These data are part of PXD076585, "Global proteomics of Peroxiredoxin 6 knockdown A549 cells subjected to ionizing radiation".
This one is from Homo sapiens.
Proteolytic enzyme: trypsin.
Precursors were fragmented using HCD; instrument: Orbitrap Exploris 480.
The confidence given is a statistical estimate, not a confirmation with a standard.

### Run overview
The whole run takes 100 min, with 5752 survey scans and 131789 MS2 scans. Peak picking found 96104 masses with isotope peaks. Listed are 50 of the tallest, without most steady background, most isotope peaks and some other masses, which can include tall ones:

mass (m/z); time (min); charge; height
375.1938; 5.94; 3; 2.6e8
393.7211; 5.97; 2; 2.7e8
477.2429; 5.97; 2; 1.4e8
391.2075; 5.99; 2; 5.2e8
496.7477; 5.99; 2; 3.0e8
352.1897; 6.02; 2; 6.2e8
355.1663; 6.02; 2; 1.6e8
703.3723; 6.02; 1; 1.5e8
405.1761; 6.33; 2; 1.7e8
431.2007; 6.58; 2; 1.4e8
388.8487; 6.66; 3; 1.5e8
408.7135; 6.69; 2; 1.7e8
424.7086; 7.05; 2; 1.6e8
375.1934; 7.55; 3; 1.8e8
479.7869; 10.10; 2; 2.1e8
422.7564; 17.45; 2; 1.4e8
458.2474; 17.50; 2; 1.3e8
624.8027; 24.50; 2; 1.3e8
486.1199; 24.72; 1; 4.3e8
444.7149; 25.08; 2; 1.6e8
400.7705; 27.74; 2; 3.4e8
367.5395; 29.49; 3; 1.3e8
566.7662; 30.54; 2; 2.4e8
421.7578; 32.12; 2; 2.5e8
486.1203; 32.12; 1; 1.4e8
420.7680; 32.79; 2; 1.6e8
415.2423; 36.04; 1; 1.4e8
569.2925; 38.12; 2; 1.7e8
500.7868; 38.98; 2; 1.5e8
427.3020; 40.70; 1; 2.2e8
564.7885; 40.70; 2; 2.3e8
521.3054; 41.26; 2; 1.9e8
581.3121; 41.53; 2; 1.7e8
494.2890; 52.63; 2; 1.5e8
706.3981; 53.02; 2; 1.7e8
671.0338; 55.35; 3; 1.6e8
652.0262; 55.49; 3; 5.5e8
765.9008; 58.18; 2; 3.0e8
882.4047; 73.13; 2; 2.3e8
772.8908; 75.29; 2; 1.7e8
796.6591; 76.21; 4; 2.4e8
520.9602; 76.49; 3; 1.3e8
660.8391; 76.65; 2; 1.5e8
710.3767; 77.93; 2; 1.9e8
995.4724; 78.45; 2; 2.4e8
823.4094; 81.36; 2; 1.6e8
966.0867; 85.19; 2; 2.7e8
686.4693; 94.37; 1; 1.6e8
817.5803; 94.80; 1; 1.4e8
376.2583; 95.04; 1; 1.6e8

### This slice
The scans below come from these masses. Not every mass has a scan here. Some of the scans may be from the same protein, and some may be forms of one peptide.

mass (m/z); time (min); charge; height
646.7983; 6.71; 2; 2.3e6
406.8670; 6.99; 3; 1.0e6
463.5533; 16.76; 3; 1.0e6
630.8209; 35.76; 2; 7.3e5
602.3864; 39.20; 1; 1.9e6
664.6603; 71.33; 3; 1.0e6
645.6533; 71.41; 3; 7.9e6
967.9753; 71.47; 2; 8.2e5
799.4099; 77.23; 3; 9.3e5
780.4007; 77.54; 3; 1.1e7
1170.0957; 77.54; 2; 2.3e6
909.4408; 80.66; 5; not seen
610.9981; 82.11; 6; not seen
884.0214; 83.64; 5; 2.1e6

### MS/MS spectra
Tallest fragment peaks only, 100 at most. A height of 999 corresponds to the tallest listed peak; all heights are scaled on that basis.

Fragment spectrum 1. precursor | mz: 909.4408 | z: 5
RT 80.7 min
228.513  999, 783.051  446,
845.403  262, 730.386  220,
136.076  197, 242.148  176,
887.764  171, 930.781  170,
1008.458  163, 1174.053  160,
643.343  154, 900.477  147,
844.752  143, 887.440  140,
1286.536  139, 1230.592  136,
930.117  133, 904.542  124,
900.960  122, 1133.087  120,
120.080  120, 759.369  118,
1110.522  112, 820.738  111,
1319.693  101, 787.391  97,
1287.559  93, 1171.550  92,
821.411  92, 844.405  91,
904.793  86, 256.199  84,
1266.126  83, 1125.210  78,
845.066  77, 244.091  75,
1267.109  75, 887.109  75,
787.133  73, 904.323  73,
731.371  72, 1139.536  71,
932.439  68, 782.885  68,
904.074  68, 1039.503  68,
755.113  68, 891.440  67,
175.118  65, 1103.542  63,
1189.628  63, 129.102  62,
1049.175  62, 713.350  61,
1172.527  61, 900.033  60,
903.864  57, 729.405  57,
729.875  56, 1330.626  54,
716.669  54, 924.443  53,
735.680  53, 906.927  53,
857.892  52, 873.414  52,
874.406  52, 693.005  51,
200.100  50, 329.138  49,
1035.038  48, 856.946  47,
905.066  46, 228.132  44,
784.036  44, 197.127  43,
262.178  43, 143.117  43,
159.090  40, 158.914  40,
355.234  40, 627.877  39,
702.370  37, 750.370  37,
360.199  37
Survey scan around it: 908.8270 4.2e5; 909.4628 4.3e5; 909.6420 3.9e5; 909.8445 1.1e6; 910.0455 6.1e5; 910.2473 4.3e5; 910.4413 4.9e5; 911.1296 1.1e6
Peak assignments: 175.118 = y1 +R | 360.199 = y3 +NA | 643.343 = y6 +PSV | 730.386 = y7 +S | 845.403 = y8 +D | 1008.458 = y9 +Y | 1171.550 = y10 +Y | 1286.536 = y11 +D | 735.680 = b19^3 | 759.369 = b20^3 +A | 1174.053 = b21^2 +A | 783.051 = b21^3 | 1230.592 = b22^2 +I | 820.738 = b22^3 | 1266.126 = b23^2 +A | 844.405 = b23^3 | 887.109 = b24^3 +Q | 930.117 = b25^3 +E | 713.350 = y7-NH3 | 1039.503 = b9-H2O | 1110.522 = b10-H2O | 120.080 = immonium F | 136.076 = immonium Y | 887.440 = b24^3 13C
Candidate peptides:
* KHEAFESDLAAHQDRVEQIAAIAQELNELDYYDSPSVNAR: fairly confident
From: Alpha-actinin-1 (ACTN1, P12814)

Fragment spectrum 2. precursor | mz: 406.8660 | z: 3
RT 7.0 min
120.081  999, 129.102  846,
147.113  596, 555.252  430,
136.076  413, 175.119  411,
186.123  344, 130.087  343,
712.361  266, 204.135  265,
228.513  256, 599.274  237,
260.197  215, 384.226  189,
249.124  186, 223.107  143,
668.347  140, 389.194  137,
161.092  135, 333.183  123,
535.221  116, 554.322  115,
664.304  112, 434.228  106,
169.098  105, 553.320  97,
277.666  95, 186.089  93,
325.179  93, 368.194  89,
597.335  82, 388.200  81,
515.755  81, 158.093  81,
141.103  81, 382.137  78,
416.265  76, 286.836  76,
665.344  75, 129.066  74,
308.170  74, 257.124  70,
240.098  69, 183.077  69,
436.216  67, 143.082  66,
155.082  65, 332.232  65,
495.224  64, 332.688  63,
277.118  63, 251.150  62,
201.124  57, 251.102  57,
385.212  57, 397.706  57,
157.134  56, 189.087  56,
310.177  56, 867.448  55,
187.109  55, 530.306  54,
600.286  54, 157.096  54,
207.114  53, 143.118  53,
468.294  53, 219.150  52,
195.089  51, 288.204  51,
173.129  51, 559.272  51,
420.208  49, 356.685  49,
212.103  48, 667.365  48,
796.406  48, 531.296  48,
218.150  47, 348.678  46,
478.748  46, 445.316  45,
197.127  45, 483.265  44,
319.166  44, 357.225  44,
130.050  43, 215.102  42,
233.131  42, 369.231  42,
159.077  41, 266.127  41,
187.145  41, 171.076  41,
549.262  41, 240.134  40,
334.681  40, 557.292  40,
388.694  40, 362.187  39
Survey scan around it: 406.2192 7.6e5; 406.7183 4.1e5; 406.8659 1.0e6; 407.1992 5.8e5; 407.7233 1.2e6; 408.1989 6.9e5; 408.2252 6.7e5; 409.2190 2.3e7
Peak assignments: 175.119 = y1 +R | 531.296 = y4 +Q[Deamidated]QV | 668.347 = y5 +H | 334.681 = y5^2 | 796.406 = y6 +Q | 867.448 = y7 +A | 434.228 = y7^2 | 515.755 = y8^2 +Y | 559.272 = y9^2 +S | 189.087 = b2 +TS | 158.093 = y1-NH3 | 171.076 = b2-H2O | 161.092 = a2 | 136.076 = immonium Y
Candidate peptides:
* TSYAQHQ[Deamidated]QVR: tentative
* TSYAQHQQ[Deamidated]VR: doubtful
* TSYAQ[Deamidated]HQQVR: doubtful
From: Small ribosomal subunit protein eS1 (RPS3A, P61247)

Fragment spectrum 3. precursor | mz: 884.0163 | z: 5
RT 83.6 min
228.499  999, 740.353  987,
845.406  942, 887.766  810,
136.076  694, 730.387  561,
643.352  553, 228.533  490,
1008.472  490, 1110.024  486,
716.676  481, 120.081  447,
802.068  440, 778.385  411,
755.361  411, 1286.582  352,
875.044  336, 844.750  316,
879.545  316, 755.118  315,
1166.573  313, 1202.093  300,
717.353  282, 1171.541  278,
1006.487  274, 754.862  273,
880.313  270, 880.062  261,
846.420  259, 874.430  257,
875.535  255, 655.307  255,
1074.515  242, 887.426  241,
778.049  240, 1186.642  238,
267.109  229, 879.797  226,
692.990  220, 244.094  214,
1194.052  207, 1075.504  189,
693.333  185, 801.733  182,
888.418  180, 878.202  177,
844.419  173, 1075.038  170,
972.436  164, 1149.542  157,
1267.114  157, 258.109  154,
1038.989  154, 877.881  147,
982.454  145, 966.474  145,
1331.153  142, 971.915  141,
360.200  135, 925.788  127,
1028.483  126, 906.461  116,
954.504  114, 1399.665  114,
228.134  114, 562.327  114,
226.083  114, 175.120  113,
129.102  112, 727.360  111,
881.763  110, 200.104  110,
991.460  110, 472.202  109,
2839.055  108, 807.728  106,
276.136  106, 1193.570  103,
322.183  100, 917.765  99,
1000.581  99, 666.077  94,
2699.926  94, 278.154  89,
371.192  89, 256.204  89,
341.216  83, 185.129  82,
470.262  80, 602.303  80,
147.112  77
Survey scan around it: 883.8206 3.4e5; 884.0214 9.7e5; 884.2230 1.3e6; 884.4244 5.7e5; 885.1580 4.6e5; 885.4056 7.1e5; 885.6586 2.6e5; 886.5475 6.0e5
Peak assignments: 175.120 = y1 +R | 360.200 = y3 +NA | 643.352 = y6 +PSV | 322.183 = y6^2 | 730.387 = y7 +S | 845.406 = y8 +D | 1008.472 = y9 +Y | 1171.541 = y10 +Y | 1286.582 = y11 +D | 1399.665 = y12 +L | 267.109 = b2 +HE | 982.454 = b17^2 | 655.307 = b17^3 | 1038.989 = b18^2 +I | 692.990 = b18^3 | 1074.515 = b19^2 +A | 716.676 = b19^3 | 1110.024 = b20^2 +A | 740.353 = b20^3 | 1166.573 = b21^2 +I | 778.049 = b21^3 | 1202.093 = b22^2 +A | 801.733 = b22^3 | 844.419 = b23^3 +Q | 887.426 = b24^3 +E | 1006.487 = b27^3 +LN[Deamidated]E | 991.460 = y9-NH3 | 1193.570 = b22-NH3^2 | 185.129 = int LA | 200.104 = int AQ | 244.094 = int QD | 258.109 = int EQ | 371.192 = int EQI | 470.262 = int VEQI | 120.081 = immonium F | 136.076 = immonium Y | 778.385 = b21^3 13C | 802.068 = b22^3 13C | 844.750 = b23^3 13C
Candidate peptides:
* HEAFESDLAAHQDRVEQIAAIAQELN[Deamidated]ELDYYDSPSVNAR: doubtful
* HEAFESDLAAHQDRVEQIAAIAQ[Deamidated]ELNELDYYDSPSVNAR: doubtful
* HEAFESDLAAHQDRVEQIAAIAQELNELDYYDSPSVNAR picked at isotope +1: doubtful
From: Alpha-actinin-1 (ACTN1, P12814)

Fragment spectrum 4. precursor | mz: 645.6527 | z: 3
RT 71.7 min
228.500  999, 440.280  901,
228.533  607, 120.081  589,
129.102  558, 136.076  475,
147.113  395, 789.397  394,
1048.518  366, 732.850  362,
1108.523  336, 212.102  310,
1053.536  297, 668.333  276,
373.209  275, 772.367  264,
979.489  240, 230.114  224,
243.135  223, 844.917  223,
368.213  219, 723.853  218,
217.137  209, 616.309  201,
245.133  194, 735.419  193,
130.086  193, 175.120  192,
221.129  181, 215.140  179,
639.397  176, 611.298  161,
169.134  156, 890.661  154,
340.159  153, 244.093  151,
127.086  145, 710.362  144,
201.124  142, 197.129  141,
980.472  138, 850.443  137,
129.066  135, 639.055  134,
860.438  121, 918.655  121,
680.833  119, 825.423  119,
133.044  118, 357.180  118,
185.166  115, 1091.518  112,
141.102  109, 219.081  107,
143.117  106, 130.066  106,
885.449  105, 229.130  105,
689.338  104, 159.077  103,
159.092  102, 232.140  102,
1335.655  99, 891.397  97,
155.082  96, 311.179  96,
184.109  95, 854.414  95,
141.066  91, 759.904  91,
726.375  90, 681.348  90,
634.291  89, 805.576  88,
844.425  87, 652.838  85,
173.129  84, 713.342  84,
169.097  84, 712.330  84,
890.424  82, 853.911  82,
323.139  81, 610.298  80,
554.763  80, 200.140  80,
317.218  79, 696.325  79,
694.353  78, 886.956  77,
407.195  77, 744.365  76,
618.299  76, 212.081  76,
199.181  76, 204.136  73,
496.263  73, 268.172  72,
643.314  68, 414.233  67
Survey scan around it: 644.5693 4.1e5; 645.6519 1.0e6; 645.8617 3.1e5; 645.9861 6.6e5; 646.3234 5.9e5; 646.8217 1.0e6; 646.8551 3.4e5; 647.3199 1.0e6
Peak assignments: 147.113 = y1 +K | 317.218 = y3 +GL | 735.419 = y6 +FRD | 368.213 = y6^2 | 850.443 = y7 +D | 979.489 = y8 +E | 1108.523 = y9 +E | 554.763 = y9^2 | 1335.655 = y11 +NI | 668.333 = y11^2 | 732.850 = y12^2 +E | 789.397 = y13^2 +I | 129.066 = b2 +AG | 230.114 = b3 +T | 129.102 = y1-H2O | 130.086 = y1-NH3 | 414.233 = y4-H2O | 1091.518 = y9-NH3 | 723.853 = y12-H2O^2 | 844.425 = y14-H2O^2 | 844.917 = y14-NH3^2 | 212.102 = b3-H2O | 340.159 = b4-H2O | 696.325 = b7-H2O | 357.180 = int IEN | 120.081 = immonium F
Candidate peptides:
* AGTQIENIEEDFRDGLK: confident
From: Alpha-actinin-1 (ACTN1, P12814)

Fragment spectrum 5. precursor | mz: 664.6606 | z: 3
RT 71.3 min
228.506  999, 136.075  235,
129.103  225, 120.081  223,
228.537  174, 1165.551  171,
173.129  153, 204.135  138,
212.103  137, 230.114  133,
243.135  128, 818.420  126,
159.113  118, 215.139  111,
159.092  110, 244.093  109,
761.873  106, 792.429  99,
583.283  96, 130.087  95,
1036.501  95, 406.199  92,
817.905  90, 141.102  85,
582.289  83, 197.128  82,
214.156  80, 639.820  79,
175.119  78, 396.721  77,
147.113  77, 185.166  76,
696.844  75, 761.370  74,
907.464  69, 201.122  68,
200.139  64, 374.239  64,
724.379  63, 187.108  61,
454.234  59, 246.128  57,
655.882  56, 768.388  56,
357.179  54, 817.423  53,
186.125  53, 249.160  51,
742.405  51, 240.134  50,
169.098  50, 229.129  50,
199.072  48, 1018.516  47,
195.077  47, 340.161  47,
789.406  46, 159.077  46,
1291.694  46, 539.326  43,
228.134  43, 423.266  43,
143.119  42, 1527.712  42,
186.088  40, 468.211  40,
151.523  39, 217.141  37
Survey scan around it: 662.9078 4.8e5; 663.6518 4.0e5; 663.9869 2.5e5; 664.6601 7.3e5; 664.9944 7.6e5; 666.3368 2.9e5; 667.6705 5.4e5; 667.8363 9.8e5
Against scan 4, the neutral mass is about 57.02 Da heavier. Shared peaks include that scan's b3. Shifted by that mass, divided by the ion's charge: that scan's y1 to 204.135, y3 to 374.239, y6 to 792.429, y6^2 to 396.721, y7 to 907.464.
Peak assignments: 204.135 = y1 +K[Carbamidomethyl] | 159.113 = y2^2 +L | 374.239 = y3 +G | 792.429 = y6 +FRD | 396.721 = y6^2 | 907.464 = y7 +D | 454.234 = y7^2 | 1036.501 = y8 +E | 1165.551 = y9 +E | 583.283 = y9^2 | 639.820 = y10^2 +I | 696.844 = y11^2 +N | 761.370 = y12^2 +E | 817.905 = y13^2 +I | 230.114 = b3 +AGT | 186.125 = y1-H2O | 187.108 = y1-NH3 | 212.103 = b3-H2O | 340.161 = b4-H2O | 582.289 = b6-H2O | 357.179 = int IEN | 120.081 = immonium F | 761.873 = y12^2 13C
Candidate peptides:
* AGTQIENIEEDFRDGLK[Carbamidomethyl]: tentative
* AGTQIENIEEDFRD[Carbamidomethyl]GLK: doubtful
From: Alpha-actinin-1 (ACTN1, P12814), if the peptide is right

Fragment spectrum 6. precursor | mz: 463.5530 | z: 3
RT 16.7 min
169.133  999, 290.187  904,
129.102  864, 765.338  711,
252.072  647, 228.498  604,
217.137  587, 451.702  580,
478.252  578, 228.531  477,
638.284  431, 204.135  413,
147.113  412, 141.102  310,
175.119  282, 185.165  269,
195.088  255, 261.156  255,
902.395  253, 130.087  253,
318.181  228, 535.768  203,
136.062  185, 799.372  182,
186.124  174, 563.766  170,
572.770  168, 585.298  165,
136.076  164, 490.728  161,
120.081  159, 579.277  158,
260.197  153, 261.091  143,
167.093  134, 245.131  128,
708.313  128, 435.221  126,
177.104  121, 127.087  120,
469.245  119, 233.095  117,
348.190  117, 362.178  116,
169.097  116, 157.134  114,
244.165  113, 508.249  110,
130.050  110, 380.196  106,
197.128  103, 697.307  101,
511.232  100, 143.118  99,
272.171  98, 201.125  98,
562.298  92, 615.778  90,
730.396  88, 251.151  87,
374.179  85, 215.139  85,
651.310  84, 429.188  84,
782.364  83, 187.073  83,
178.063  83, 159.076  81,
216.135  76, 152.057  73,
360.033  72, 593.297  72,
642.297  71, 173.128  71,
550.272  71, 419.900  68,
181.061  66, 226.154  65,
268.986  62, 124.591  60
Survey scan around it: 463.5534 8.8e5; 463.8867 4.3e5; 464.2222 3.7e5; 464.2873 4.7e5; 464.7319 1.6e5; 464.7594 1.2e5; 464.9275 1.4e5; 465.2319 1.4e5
Peak assignments: nothing assigned
Candidate peptides: no reliable match

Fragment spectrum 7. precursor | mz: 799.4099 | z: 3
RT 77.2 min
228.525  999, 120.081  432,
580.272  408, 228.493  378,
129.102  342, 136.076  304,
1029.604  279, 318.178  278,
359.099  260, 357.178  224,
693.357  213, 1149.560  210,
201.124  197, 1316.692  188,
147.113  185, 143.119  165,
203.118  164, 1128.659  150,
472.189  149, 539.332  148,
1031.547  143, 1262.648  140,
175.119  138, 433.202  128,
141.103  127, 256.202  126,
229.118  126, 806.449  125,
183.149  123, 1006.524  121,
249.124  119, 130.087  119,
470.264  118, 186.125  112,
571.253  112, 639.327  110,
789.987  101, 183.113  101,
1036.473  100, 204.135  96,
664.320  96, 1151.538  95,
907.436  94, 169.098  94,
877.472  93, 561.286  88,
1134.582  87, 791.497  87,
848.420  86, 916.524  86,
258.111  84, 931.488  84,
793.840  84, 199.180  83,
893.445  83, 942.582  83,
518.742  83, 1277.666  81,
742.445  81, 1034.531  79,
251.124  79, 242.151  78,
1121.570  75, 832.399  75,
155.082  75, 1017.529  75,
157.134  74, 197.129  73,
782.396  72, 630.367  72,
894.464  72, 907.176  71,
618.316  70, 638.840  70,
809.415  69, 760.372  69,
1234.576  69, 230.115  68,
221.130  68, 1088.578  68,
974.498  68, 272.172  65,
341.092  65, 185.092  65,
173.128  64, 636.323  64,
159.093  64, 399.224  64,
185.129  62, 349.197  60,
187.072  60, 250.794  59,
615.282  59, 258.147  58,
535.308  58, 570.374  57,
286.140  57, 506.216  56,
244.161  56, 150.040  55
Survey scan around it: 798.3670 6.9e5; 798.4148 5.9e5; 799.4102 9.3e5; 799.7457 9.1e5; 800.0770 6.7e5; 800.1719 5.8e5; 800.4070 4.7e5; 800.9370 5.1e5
Peak assignments: 204.135 = y1 +K[Carbamidomethyl] | 318.178 = y2 +N | 433.202 = y3 +D | 580.272 = y4 +F | 693.357 = y5 +I | 806.449 = y6 +L | 877.472 = y7 +A | 1006.524 = y8 +E | 1134.582 = y9 +Q | 229.118 = b2 +ID | 357.178 = b3 +Q | 470.264 = b4 +L | 1036.473 = b9 | 518.742 = b9^2 | 1149.560 = b10 +L | 1262.648 = b11 +I | 760.372 = b13^2 +QE | 186.125 = y1-H2O | 201.124 = a2 | 120.081 = immonium F
Candidate peptides:
* IDQLEGDHQLIQEALIFDNK[Carbamidomethyl]: doubtful
* IDQLEGDHQLIQEALIFD[Carbamidomethyl]NK: doubtful
From: Alpha-actinin-1 (ACTN1, P12814), if the peptide is right

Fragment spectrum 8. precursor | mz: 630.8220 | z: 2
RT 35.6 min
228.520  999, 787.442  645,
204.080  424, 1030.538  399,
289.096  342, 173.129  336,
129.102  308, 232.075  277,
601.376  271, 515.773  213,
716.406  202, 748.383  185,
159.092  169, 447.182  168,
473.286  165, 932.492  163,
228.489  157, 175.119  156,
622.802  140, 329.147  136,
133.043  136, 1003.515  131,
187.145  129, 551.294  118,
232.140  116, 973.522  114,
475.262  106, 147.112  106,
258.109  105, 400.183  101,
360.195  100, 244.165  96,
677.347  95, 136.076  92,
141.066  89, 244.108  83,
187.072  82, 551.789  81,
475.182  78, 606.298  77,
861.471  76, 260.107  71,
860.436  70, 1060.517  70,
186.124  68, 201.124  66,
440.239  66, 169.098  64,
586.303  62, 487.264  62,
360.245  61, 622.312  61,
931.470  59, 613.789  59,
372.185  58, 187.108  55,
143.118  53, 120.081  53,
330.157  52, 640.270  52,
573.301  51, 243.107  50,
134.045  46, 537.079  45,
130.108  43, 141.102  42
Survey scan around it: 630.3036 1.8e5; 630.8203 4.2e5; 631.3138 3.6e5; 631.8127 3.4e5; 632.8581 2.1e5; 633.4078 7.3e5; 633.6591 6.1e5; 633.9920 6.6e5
Peak assignments: 147.112 = y1 +K | 475.262 = y4 +N[Deamidated]GR | 606.298 = y5 +M | 677.347 = y6 +A | 748.383 = y7 +A | 861.471 = y8 +L | 932.492 = y9 +A | 573.301 = y12^2 +AAA | 187.072 = b2 +DA | 258.109 = b3 +A | 329.147 = b4 +A | 400.183 = b5 +A | 129.102 = y1-H2O | 622.312 = precursor-NH3^2 | 130.108 = y1-H2O 13C
Candidate peptides:
* DAAAALAAMN[Deamidated]GRK: leaning
* DAAAALAAMNGR[Deamidated]K: doubtful
From: Nucleolysin TIAR (TIAL1, Q01085), if the peptide is right

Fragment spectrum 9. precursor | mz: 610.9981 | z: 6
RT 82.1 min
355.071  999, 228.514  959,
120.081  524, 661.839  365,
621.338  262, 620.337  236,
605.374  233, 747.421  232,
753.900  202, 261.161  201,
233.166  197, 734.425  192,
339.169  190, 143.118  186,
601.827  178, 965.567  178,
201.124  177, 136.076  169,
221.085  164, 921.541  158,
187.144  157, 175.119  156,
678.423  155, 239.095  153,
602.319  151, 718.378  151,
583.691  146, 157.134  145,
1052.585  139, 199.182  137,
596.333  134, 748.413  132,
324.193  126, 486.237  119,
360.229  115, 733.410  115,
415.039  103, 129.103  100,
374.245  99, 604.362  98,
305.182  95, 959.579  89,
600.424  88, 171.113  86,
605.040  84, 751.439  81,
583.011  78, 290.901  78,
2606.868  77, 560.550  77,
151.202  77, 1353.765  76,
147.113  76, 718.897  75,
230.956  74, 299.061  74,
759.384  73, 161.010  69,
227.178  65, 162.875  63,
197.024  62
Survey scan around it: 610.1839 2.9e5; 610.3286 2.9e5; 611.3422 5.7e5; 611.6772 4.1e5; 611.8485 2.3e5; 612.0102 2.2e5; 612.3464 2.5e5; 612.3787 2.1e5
Peak assignments: nothing assigned
Candidate peptides: not identified

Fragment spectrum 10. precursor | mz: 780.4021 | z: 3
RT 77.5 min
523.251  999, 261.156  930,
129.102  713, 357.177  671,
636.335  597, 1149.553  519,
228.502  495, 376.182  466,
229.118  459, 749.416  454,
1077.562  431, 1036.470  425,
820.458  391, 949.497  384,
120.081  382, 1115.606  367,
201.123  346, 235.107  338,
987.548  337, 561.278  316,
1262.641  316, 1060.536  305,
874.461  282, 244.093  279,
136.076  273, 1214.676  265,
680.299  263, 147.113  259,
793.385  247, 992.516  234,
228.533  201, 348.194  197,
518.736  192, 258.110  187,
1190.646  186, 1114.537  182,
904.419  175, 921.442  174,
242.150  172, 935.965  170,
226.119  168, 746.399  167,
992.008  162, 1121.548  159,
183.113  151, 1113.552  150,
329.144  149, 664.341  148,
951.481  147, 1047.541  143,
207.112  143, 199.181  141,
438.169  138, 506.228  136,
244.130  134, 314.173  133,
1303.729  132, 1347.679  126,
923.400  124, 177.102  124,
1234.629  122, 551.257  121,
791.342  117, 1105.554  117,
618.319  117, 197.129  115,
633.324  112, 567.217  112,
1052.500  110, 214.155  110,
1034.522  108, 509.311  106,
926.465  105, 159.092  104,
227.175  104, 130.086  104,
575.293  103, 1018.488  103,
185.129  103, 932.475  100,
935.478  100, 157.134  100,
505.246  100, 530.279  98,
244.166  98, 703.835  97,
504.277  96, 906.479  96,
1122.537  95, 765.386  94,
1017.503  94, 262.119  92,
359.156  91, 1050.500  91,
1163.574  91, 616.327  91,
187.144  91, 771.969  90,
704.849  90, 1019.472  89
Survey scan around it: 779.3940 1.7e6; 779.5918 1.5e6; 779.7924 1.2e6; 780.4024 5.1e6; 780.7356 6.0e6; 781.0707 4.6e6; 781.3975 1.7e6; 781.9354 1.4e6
Peak assignments: 147.113 = y1 +K | 261.156 = y2 +N | 376.182 = y3 +D | 523.251 = y4 +F | 636.335 = y5 +I | 749.416 = y6 +L | 820.458 = y7 +A | 949.497 = y8 +E | 1077.562 = y9 +Q | 1190.646 = y10 +I | 1303.729 = y11 +L | 935.478 = y16^2 | 992.008 = y17^2 +L | 1113.552 = y19^2 +DQ | 229.118 = b2 +ID | 357.177 = b3 +Q | 1036.470 = b9 | 518.736 = b9^2 | 1149.553 = b10 +L | 1262.641 = b11 +I | 129.102 = y1-H2O | 130.086 = y1-NH3 | 244.130 = y2-NH3 | 359.156 = y3-NH3 | 505.246 = y4-H2O | 506.228 = y4-NH3 | 618.319 = y5-H2O | 932.475 = y8-NH3 | 1060.536 = y9-NH3 | 530.279 = y9-H2O^2 | 926.465 = y16-H2O^2 | 1047.541 = y18-NH3^2 | 201.123 = a2 | 157.134 = int AL-CO | 185.129 = int AL | 199.181 = int LI-CO | 214.155 = int QL-CO | 227.175 = int LI | 242.150 = int QL | 244.093 = int DQ | 258.110 = int QE | 314.173 = int EAL | 329.144 = int QEA | 120.081 = immonium F | 992.516 = y17^2 13C
Candidate peptides:
* IDQLEGDHQLIQEALIFDNK: confident
From: Alpha-actinin-1 (ACTN1, P12814)

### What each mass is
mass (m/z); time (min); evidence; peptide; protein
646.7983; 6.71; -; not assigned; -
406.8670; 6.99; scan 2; TSYAQHQ[Deamidated]QVR (site uncertain); RPS3A
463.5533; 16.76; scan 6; not assigned; -
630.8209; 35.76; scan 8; DAAAALAAMN[Deamidated]GRK (uncertain); TIAL1, if the peptide is right
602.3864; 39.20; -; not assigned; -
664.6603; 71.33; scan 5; AGTQIENIEEDFRDGLK[Carbamidomethyl] (uncertain); ACTN1, if the peptide is right
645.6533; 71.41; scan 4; AGTQIENIEEDFRDGLK; ACTN1
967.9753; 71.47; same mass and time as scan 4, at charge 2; AGTQIENIEEDFRDGLK; ACTN1
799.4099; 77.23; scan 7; IDQLEGDHQLIQEALIFDNK[Carbamidomethyl] (only a guess); ACTN1, if the peptide is right
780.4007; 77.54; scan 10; IDQLEGDHQLIQEALIFDNK; ACTN1
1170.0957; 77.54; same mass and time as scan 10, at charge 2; IDQLEGDHQLIQEALIFDNK; ACTN1
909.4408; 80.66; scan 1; KHEAFESDLAAHQDRVEQIAAIAQELNELDYYDSPSVNAR; ACTN1
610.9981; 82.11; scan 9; not assigned; -
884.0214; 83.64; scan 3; HEAFESDLAAHQDRVEQIAAIAQELN[Deamidated]ELDYYDSPSVNAR (modification uncertain); ACTN1

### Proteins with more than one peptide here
- Scans 1, 3, 4 and 10: 4 peptides of Alpha-actinin-1 (ACTN1, P12814). These scans cover residues 48-64, 436-475 and 685-704 of its 892 residues. Scans 5 and 7 may belong here too.